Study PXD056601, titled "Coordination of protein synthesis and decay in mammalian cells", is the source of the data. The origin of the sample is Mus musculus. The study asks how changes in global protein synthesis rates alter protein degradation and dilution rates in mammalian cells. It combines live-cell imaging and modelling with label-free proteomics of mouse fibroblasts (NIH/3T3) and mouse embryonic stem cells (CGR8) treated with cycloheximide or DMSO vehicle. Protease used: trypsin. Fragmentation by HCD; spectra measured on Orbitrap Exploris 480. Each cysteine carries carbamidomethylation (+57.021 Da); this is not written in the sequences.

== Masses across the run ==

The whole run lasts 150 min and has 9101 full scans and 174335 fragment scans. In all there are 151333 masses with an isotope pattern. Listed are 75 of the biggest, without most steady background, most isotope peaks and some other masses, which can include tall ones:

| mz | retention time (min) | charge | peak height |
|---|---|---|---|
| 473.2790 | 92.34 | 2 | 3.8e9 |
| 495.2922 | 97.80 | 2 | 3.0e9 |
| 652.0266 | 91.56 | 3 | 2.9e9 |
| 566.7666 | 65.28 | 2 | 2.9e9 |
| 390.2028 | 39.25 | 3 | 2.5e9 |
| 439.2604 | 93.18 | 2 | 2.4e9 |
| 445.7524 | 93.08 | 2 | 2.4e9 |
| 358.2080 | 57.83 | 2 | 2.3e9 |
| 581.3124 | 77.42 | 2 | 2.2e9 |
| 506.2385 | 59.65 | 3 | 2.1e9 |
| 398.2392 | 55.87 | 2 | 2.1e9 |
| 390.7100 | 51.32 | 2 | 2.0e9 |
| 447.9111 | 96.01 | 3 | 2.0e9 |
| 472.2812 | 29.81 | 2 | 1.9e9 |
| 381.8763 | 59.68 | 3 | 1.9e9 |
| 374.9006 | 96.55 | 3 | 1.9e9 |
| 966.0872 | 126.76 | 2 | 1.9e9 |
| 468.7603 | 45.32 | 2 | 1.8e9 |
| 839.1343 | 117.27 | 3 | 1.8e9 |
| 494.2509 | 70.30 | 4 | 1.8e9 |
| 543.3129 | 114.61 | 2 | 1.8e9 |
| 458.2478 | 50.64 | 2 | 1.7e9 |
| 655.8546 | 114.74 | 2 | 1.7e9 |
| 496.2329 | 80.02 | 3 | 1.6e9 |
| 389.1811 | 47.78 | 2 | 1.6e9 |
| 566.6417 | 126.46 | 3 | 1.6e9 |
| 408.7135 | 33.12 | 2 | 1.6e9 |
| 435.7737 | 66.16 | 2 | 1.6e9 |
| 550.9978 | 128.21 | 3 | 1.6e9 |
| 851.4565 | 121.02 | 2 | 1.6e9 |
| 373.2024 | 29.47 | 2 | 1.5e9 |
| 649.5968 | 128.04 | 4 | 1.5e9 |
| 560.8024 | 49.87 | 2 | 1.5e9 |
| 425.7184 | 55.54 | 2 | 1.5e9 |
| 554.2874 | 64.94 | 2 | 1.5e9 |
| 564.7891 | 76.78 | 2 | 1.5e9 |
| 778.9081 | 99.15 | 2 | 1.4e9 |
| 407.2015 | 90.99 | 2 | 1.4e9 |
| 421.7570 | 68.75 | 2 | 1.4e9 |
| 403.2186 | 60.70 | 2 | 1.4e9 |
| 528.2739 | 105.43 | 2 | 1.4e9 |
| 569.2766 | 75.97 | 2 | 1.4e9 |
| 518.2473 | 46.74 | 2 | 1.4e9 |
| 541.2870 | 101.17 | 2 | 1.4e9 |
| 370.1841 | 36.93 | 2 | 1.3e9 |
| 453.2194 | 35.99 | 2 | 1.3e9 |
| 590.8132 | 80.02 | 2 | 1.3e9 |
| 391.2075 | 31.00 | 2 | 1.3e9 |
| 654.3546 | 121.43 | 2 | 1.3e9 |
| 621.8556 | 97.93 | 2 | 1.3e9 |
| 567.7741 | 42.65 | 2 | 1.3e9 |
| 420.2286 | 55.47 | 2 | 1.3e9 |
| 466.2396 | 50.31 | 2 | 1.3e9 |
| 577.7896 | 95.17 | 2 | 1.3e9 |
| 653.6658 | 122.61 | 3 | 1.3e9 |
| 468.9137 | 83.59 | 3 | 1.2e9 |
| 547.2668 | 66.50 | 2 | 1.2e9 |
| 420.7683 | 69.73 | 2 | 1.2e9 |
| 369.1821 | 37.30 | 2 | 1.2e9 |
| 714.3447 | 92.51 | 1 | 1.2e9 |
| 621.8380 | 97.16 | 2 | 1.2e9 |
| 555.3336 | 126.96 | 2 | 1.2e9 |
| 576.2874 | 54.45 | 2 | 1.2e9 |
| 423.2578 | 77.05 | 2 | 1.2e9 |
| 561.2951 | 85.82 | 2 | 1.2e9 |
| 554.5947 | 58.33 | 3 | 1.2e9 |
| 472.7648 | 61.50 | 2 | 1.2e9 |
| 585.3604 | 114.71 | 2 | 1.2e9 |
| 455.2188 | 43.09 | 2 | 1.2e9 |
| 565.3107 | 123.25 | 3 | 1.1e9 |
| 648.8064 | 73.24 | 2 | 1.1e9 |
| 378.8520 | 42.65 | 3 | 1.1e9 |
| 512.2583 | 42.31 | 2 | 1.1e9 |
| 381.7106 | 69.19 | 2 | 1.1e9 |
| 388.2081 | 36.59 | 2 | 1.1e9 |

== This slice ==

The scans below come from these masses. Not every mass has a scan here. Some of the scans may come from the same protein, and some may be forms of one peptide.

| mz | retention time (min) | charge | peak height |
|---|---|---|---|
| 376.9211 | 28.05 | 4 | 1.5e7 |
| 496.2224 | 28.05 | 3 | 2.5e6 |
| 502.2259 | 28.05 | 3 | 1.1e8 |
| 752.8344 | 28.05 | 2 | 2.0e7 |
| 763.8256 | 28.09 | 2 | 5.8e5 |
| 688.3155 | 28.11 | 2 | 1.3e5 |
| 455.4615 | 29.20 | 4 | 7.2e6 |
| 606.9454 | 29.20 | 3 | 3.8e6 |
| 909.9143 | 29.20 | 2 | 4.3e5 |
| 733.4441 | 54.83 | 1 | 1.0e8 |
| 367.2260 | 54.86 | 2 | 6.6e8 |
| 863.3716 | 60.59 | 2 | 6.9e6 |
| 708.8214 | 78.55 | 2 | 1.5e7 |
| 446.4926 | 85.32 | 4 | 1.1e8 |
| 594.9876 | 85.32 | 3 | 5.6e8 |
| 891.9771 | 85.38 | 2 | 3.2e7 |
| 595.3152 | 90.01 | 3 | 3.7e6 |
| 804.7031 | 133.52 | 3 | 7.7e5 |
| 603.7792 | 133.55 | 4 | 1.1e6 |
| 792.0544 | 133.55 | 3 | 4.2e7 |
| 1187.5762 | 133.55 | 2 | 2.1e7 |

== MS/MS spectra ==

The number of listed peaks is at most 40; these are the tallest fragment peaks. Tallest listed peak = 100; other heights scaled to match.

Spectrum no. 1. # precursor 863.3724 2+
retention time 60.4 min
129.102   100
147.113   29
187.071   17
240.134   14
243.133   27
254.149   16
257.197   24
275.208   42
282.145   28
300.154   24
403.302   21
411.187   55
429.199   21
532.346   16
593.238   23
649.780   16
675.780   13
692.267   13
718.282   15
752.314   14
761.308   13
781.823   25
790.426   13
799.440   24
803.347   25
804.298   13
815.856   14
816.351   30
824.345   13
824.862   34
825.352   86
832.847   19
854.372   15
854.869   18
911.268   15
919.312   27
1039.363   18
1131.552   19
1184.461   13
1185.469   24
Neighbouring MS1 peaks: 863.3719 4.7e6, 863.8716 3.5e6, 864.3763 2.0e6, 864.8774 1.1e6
Interpretation: EGLELPEDEEEKKK with an iron(III) ion in place of three protons (+52.911 Da) (unlocalised)
Posterior probability: 0.90
Peak assignments: 147.11 y1 +K | 275.21 y2 +K | 403.30 y3 +K | 532.35 y4 +E | 790.43 y6 +EE | 1184.46 y9 +PE(+52.91)D | 187.07 b2 +EG | 300.15 b3 +L | 429.20 b4 +E | 129.10 y1-H2O | 257.20 y2-H2O | 282.15 b3-H2O | 411.19 b4-H2O | 854.37 parent-H2O^2 | 854.87 parent-H2O^2 iso1

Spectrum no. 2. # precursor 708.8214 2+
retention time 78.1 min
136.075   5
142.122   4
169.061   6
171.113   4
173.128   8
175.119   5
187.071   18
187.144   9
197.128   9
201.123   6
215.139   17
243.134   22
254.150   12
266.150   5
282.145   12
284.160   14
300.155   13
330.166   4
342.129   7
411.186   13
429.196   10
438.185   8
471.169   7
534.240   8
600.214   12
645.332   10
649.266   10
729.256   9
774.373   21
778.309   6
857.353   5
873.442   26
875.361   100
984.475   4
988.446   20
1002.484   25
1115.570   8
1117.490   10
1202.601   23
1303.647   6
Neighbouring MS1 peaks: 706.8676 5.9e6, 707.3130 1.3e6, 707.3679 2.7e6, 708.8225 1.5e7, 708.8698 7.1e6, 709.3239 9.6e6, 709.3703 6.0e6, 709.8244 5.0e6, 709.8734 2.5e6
Compared with scan 1, the neutral mass is about 309.10 Da lighter. Recurring here: scan 1's b2, b3 and b4. Shifted by that mass: scan 1's y9 to 875.36 (y7 here).
Interpretation: EGLELPEDEEEK
Posterior probability: 0.99
Peak assignments: 534.24 y4 | 649.27 y5 +D | 778.31 y6 +E | 875.36 y7 +P | 438.19 y7^2 | 988.45 y8 +L | 1117.49 y9 +E | 187.07 b2 +EG | 300.16 b3 +L | 429.20 b4 +E | 857.35 y7-H2O | 169.06 b2-H2O | 282.15 b3-H2O | 411.19 b4-H2O | 171.11 internal GL | 215.14 internal LE-CO | 243.13 internal LE | 342.13 internal PED | 471.17 internal PEDE | 600.21 internal PEDEE | 729.26 internal PEDEEE

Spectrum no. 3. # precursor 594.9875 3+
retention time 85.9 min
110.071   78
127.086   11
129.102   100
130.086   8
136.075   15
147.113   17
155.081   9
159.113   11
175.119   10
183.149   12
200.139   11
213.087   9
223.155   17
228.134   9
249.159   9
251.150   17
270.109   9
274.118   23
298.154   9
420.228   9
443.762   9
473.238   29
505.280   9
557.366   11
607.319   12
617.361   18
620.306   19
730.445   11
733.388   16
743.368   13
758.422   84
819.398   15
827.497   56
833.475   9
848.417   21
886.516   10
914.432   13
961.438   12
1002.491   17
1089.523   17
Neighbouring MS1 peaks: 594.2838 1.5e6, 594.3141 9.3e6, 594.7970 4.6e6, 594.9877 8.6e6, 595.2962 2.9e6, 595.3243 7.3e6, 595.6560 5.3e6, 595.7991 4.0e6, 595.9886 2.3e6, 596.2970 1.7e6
Interpretation: HLEINPDHPIVETLR
Posterior probability: 0.99
Peak assignments: 175.12 y1 +R | 617.36 y5 | 730.45 y6 +I | 827.50 y7 +P | 251.15 b2 +HL | 607.32 b5 +EIN | 819.40 b7 +PD | 223.16 a2 | 110.07 imm(H)
Apparently also in the isolation window: VSGPDLDMNLK/2 at m/z 594.80, with 147.11 y1 | 505.28 y4 | 620.31 y5 | 733.39 y6 | 848.42 y7 | 1002.49 y9 | 1089.52 y10

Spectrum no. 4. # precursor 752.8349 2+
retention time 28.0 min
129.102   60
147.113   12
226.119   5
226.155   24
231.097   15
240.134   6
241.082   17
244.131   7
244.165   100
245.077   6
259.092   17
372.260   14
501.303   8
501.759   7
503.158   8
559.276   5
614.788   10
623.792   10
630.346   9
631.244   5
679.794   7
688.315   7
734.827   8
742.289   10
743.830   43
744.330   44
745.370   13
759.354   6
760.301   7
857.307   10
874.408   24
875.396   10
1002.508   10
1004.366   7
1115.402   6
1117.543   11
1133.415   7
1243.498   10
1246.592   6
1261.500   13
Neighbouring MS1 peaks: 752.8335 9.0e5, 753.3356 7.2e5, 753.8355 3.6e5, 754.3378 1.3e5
Interpretation: EEEDKEDEEKPK
Posterior probability: 0.99
Peak assignments: 147.11 y1 +K | 244.17 y2 +P | 372.26 y3 +K | 501.30 y4 +E | 630.35 y5 +E | 745.37 y6 +D | 874.41 y7 +E | 1002.51 y8 +K | 501.76 y8^2 | 1117.54 y9 +D | 559.28 y9^2 | 1246.59 y10 +E | 623.79 y10^2 | 688.32 y11^2 +E | 259.09 b2 +EE | 503.16 b4 +ED | 760.30 b6 +KE | 1004.37 b8 +DE | 1133.42 b9 +E | 1261.50 b10 +K | 679.79 b11^2 +P | 129.10 y1-H2O | 226.16 y2-H2O | 614.79 y10-H2O^2 | 241.08 b2-H2O | 742.29 b6-H2O | 857.31 b7-H2O | 1115.40 b9-H2O | 1243.50 b10-H2O | 231.10 a2 | 743.83 parent-H2O^2 | 744.33 parent-NH3^2 | 244.13 internal DK | 245.08 internal ED

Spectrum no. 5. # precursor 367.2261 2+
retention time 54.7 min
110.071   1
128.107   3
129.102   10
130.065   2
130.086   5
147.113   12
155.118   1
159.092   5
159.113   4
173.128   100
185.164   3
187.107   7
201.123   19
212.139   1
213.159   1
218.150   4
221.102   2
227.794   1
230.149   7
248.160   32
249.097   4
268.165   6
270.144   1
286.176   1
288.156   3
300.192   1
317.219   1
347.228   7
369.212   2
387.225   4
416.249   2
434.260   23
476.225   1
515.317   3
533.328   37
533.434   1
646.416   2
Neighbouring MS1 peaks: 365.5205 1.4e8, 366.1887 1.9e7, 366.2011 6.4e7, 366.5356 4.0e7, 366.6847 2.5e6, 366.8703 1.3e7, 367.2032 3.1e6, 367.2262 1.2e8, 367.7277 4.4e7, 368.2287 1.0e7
Interpretation: SLVSVTK
Posterior probability: 0.95
Peak assignments: 147.11 y1 +K | 248.16 y2 +T | 347.23 y3 +V | 434.26 y4 +S | 533.33 y5 +V | 646.42 y6 +L | 201.12 b2 +SL | 300.19 b3 +V | 387.23 b4 +S | 129.10 y1-H2O | 130.09 y1-NH3 | 230.15 y2-H2O | 416.25 y4-H2O | 515.32 y5-H2O | 369.21 b4-H2O | 173.13 a2 | 159.11 internal VS-CO | 185.16 internal LV-CO | 187.11 internal VS | 213.16 internal LV | 268.17 internal VSV-H2O | 270.14 internal SVT-H2O | 286.18 internal VSV | 288.16 internal SVT

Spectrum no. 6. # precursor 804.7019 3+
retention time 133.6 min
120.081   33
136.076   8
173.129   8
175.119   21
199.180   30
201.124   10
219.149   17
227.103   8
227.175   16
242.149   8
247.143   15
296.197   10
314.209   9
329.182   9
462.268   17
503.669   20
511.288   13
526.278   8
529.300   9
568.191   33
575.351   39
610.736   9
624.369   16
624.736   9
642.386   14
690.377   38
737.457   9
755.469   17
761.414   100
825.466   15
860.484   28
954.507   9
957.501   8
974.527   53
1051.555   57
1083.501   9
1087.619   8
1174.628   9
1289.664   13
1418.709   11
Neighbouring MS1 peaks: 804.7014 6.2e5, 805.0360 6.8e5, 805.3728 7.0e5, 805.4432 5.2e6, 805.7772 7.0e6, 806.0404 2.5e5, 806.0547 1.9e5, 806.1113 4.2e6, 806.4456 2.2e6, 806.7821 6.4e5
Interpretation: VFIMDSCDELIPEYLNFIR + a calcium ion in place of two protons (+37.947 Da) (site open)
Posterior probability: 0.40
Peak assignments: 175.12 y1 +R | 825.47 y6 | 954.51 y7 +E | 1051.56 y8 +P | 526.28 y8^2 | 761.41 y12^2 | 1083.50 y17^2 | 247.14 b2 +VF | 219.15 a2 | 120.08 imm(F) | 136.08 imm(Y)

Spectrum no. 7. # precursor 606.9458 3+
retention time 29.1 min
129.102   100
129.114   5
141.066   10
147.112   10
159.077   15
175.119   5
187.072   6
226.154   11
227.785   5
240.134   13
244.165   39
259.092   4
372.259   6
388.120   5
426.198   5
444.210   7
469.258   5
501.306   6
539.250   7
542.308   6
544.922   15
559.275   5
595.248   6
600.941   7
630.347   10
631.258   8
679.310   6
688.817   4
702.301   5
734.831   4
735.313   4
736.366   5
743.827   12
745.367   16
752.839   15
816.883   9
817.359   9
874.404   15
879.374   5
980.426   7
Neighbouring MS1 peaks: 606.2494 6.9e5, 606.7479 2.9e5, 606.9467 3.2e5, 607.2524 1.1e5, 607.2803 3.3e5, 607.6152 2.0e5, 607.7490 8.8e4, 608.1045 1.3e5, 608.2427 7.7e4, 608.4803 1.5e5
Against scan 4, the neutral mass is about 314.16 Da heavier. Recurring here: scan 4's y1, y2, y3, y4, y5, y6, y7 and y9^2.
Interpretation: GEKEEEDKEDEEKPK
Posterior probability: 0.99
Peak assignments: 147.11 y1 +K | 244.17 y2 +P | 372.26 y3 +K | 501.31 y4 +E | 630.35 y5 +E | 745.37 y6 +D | 874.40 y7 +E | 559.28 y9^2 +DK | 752.84 y12^2 +EEE | 816.88 y13^2 +K | 544.92 y13^3 | 187.07 b2 +GE | 444.21 b4 +KE | 702.30 b6 +EE | 595.25 b10^2 | 129.10 y1-H2O | 226.15 y2-H2O | 679.31 y11-H2O^2 | 743.83 y12-H2O^2 | 426.20 b4-H2O | 159.08 a2 | 600.94 parent-H2O^3 | 259.09 internal EE

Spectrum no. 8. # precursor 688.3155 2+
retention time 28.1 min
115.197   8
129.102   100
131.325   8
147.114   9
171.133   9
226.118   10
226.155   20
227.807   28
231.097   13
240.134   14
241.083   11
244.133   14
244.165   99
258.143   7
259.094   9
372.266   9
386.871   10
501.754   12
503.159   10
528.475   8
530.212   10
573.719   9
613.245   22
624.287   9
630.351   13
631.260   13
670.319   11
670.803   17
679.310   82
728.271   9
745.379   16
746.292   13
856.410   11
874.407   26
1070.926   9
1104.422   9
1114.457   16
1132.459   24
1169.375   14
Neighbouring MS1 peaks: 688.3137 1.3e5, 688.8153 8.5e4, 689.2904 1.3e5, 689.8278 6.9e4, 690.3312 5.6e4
Relative to scan 4, this peptide measures about 129.04 Da lighter. Shared peaks include that scan's b2, y1, y2, y3, y5, y6, y7 and y8^2. Shifted by that mass: scan 4's b6 to 631.26 (b5 here), b10 to 1132.46 (b9 here).
Interpretation: EEDKEDEEKPK
Posterior probability: 0.99
Peak assignments: 147.11 y1 +K | 244.17 y2 +P | 372.27 y3 +K | 630.35 y5 +EE | 745.38 y6 +D | 874.41 y7 +E | 501.75 y8^2 +K | 259.09 b2 +EE | 631.26 b5 +DKE | 746.29 b6 +D | 1132.46 b9 +EEK | 129.10 y1-H2O | 226.16 y2-H2O | 856.41 y7-H2O | 241.08 b2-H2O | 613.25 b5-H2O | 728.27 b6-H2O | 1114.46 b9-H2O | 231.10 a2 | 679.31 parent-H2O^2

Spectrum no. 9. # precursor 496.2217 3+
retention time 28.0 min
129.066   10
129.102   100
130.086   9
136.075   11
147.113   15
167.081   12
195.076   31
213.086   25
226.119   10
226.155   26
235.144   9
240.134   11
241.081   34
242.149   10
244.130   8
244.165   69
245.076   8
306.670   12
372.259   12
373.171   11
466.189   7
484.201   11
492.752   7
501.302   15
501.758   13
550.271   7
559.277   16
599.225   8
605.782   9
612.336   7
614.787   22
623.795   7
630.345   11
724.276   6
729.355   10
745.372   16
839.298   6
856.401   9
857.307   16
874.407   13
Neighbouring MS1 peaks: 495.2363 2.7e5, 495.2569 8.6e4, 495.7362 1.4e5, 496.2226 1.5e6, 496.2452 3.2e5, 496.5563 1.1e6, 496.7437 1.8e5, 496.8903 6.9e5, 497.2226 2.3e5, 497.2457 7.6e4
Interpretation: unassigned

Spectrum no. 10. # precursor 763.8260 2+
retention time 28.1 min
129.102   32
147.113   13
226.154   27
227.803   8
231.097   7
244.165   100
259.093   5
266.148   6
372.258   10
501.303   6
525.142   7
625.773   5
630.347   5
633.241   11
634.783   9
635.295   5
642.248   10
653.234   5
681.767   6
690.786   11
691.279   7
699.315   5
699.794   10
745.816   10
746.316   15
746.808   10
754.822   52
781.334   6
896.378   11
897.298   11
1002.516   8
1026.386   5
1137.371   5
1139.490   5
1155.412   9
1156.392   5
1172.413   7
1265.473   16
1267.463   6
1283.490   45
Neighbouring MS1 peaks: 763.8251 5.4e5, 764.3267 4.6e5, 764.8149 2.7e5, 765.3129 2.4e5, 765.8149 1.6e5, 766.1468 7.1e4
Relative to scan 4, this peptide measures about 21.98 Da heavier. Shared peaks include scan 4's b2, y1, y2, y3, y4, y5 and y8. Moved by the same mass, divided by the ion's charge: that scan's b4 to 525.14, b9 to 1155.41, b10 to 1283.49, b11^2 to 690.79, y10^2 to 634.78.
Interpretation: EEEDKEDEEKPK and a sodium ion in place of a proton (+21.982 Da), position not fixed by the fragments
Posterior probability: 0.90
Peak assignments: 147.11 y1 +K | 244.17 y2 +P | 372.26 y3 +K | 501.30 y4 +E | 630.35 y5 +E | 1002.52 y8 +KED | 634.78 y10^2 +E(+21.98)D | 699.32 y11^2 +E | 259.09 b2 +EE | 525.14 b4 +E(+21.98)D | 653.23 b5 +K | 897.30 b7 +ED | 1155.41 b9 +EE | 1283.49 b10 +K | 642.25 b10^2 | 690.79 b11^2 +P | 129.10 y1-H2O | 226.15 y2-H2O | 625.77 y10-H2O^2 | 1137.37 b9-H2O | 1265.47 b10-H2O | 633.24 b10-H2O^2 | 681.77 b11-H2O^2 | 231.10 a2 | 754.82 parent-H2O^2

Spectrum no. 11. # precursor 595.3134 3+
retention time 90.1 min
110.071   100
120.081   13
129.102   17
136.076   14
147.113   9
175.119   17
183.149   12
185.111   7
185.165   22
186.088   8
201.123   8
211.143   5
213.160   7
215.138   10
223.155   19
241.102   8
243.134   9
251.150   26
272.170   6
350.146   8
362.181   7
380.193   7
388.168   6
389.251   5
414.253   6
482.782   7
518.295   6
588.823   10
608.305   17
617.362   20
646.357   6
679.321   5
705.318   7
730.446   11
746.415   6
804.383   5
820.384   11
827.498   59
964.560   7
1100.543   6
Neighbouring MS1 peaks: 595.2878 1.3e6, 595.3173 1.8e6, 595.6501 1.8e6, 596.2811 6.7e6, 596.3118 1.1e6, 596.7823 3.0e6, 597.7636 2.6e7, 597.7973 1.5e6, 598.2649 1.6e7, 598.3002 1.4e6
Compared with scan 3, the neutral mass is about 0.98 Da heavier. Shared peaks include scan 3's b2, y1, y5, y6 and y7. Shifted by that mass: that scan's b5 to 608.31, b7 to 820.38.
Interpretation: HLEIN(+0.98)PDHPIVETLR
Posterior probability: 0.95
Peak assignments: 175.12 y1 +R | 389.25 y3 +TL | 518.30 y4 +E | 617.36 y5 +V | 730.45 y6 +I | 827.50 y7 +P | 414.25 y7^2 | 964.56 y8 +H | 482.78 y8^2 | 588.82 y10^2 +PD | 251.15 b2 +HL | 380.19 b3 +E | 608.31 b5 +IN(+0.98) | 820.38 b7 +PD | 362.18 b3-H2O | 223.16 a2 | 183.15 internal PI-CO | 185.17 internal IV-CO | 211.14 internal PI | 213.16 internal IV | 215.14 internal TL | 243.13 internal LE | 350.15 internal PDH | 110.07 imm(H)

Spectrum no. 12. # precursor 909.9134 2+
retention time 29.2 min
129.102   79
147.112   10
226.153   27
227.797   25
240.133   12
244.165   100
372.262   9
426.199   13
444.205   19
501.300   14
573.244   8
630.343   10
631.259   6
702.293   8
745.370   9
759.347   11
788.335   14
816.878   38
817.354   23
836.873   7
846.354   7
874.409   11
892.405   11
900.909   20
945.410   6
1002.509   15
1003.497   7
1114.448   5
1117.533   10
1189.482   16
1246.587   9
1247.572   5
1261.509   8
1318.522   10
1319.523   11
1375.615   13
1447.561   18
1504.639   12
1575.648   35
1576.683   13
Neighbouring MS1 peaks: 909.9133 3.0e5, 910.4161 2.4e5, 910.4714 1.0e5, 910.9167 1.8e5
Same neutral mass as scan 7, at another charge and at about the same time. Recurring here: scan 7's y1, y2, y3, y4, y5, y6, y7 and y13^2.
Interpretation: GEKEEEDKEDEEKPK
Posterior probability: 0.99
Peak assignments: 147.11 y1 +K | 244.17 y2 +P | 372.26 y3 +K | 501.30 y4 +E | 630.34 y5 +E | 745.37 y6 +D | 874.41 y7 +E | 1002.51 y8 +K | 1117.53 y9 +D | 1246.59 y10 +E | 1375.62 y11 +E | 1504.64 y12 +E | 816.88 y13^2 +K | 444.21 b4 | 573.24 b5 +E | 702.29 b6 +E | 945.41 b8 +DK | 1189.48 b10 +ED | 1318.52 b11 +E | 1447.56 b12 +E | 1575.65 b13 +K | 788.34 b13^2 | 836.87 b14^2 +P | 129.10 y1-H2O | 226.15 y2-H2O | 426.20 b4-H2O | 900.91 parent-H2O^2 | 1319.52 b11 iso1

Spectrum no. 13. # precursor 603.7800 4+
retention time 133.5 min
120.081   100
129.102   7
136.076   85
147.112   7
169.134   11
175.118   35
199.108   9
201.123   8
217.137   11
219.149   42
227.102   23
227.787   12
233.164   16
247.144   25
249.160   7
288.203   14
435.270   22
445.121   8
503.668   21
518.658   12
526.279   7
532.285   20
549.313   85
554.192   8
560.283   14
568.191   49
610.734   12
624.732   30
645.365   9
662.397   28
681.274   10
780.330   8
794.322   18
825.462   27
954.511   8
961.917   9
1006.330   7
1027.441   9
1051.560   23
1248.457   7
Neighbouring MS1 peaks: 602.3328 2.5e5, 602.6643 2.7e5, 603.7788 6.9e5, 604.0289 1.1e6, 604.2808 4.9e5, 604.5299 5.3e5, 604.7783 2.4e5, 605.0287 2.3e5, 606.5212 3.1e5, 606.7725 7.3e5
Interpretation: VFIMDSCDELIPEYLNFIR with a potassium ion in place of a proton (+37.956 Da); the site is not settled
Posterior probability: 0.90
Peak assignments: 175.12 y1 +R | 288.20 y2 +I | 435.27 y3 +F | 549.31 y4 +N | 662.40 y5 +L | 825.46 y6 +Y | 954.51 y7 +E | 1051.56 y8 +P | 526.28 y8^2 | 247.14 b2 +VF | 1006.33 b8 | 1248.46 b10 +EL | 532.29 y4-NH3 | 645.37 y5-NH3 | 219.15 a2 | 199.11 internal PE-CO | 227.10 internal PE | 120.08 imm(F) | 136.08 imm(Y)

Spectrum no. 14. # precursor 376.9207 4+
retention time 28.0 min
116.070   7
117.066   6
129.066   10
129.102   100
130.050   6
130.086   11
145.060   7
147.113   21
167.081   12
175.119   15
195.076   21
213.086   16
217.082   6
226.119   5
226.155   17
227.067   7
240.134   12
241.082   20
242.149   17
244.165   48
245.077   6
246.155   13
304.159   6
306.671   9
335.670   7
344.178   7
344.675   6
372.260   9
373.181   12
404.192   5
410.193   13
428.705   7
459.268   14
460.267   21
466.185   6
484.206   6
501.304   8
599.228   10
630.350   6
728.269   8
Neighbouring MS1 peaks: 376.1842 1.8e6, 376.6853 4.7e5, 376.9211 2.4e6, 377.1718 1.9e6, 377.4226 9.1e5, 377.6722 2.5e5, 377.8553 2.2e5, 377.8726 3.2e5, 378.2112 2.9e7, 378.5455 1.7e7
The same neutral mass as scan 4, in a different charge state and at about the same time. Recurring here: scan 4's y1, y2, y3, y4 and y5.
Interpretation: EEEDKEDEEKPK
Posterior probability: 0.99
Peak assignments: 147.11 y1 +K | 244.17 y2 +P | 372.26 y3 +K | 501.30 y4 +E | 630.35 y5 +E | 373.18 y9^3 | 129.10 y1-H2O | 130.09 y1-NH3 | 226.16 y2-H2O | 242.15 y4-H2O^2 | 306.67 y5-H2O^2 | 428.71 y7-H2O^2 | 241.08 b2-H2O

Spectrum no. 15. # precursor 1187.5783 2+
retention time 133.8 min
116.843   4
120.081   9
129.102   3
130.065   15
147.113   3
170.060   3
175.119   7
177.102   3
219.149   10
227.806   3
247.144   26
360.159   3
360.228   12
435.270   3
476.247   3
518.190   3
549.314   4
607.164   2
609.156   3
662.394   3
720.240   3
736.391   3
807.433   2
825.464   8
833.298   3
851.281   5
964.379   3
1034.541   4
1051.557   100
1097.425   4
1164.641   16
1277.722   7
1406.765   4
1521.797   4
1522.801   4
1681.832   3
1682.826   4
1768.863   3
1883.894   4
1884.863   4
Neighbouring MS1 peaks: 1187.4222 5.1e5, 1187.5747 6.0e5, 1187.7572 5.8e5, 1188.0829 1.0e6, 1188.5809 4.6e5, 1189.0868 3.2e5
Relative to scan 13, the neutral mass is about 37.95 Da lighter. The peaks in common include that scan's b2, y1, y3, y4, y5, y6 and y8.
Interpretation: VFIMDSCDELIPEYLNFIR
Posterior probability: 0.99
Peak assignments: 175.12 y1 +R | 435.27 y3 +FI | 549.31 y4 +N | 662.39 y5 +L | 825.46 y6 +Y | 1051.56 y8 +PE | 1164.64 y9 +I | 1277.72 y10 +L | 1406.77 y11 +E | 1521.80 y12 +D | 1681.83 y13 +C | 1768.86 y14 +S | 1883.89 y15 +D | 247.14 b2 +VF | 360.23 b3 +I | 1097.43 b9 | 1034.54 y8-NH3 | 219.15 a2 | 360.16 internal IMD | 518.19 internal CDEL | 120.08 imm(F) | 1522.80 y12 iso1 | 1682.83 y13 iso1

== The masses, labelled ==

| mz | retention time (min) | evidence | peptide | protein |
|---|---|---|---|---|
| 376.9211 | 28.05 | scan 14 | EEEDKEDEEKPK | Hsp90ab1 |
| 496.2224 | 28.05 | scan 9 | not assigned | - |
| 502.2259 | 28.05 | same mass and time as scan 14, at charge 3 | EEEDKEDEEKPK | Hsp90ab1 |
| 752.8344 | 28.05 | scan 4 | EEEDKEDEEKPK | Hsp90ab1 |
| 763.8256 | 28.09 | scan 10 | EEEDKEDEEKPK plus a sodium ion in place of a proton (+21.982 Da), site not determined | Hsp90ab1 |
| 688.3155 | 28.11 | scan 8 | EEDKEDEEKPK | Hsp90ab1 |
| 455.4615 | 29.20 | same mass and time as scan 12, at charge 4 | GEKEEEDKEDEEKPK | Hsp90ab1 |
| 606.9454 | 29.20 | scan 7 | GEKEEEDKEDEEKPK | Hsp90ab1 |
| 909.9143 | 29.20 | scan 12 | GEKEEEDKEDEEKPK | Hsp90ab1 |
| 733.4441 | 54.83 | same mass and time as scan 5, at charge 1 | SLVSVTK | Hsp90ab1 |
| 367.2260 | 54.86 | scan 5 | SLVSVTK | Hsp90ab1 |
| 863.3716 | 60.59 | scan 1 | EGLELPEDEEEKKK + an iron(III) ion in place of three protons (+52.911 Da) (site open) | Hsp90ab1 (or a close relative) |
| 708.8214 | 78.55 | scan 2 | EGLELPEDEEEK | Hsp90ab1 (or a close relative) |
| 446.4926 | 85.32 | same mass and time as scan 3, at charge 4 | HLEINPDHPIVETLR | Hsp90ab1 |
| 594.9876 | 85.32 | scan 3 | HLEINPDHPIVETLR | Hsp90ab1 |
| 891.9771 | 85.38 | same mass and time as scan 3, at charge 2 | HLEINPDHPIVETLR | Hsp90ab1 |
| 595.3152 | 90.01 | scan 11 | HLEIN(+0.98)PDHPIVETLR | Hsp90ab1 |
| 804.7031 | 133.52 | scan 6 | VFIMDSCDELIPEYLNFIR and a calcium ion in place of two protons (+37.947 Da), position not fixed by the fragments (only a guess) | Hsp90ab1, if the peptide is right |
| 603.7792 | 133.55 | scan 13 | VFIMDSCDELIPEYLNFIR with a potassium ion in place of a proton (+37.956 Da) (unlocalised) | Hsp90ab1 |
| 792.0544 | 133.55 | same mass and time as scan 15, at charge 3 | VFIMDSCDELIPEYLNFIR | Hsp90ab1 |
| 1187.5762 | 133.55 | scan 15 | VFIMDSCDELIPEYLNFIR | Hsp90ab1 |

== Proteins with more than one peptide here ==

- Scans 1, 2, 3, 4, 5, 7, 8, 10, 11, 12, 13, 14 and 15: 8 peptides of Heat shock protein HSP 90-beta (Hsp90ab1, P11499). These scans cover residues 235-249, 360-378, 532-552 and 625-639 of its 724 residues. 2 of the peptides could also come from a close relative. Scan 6 may belong here too.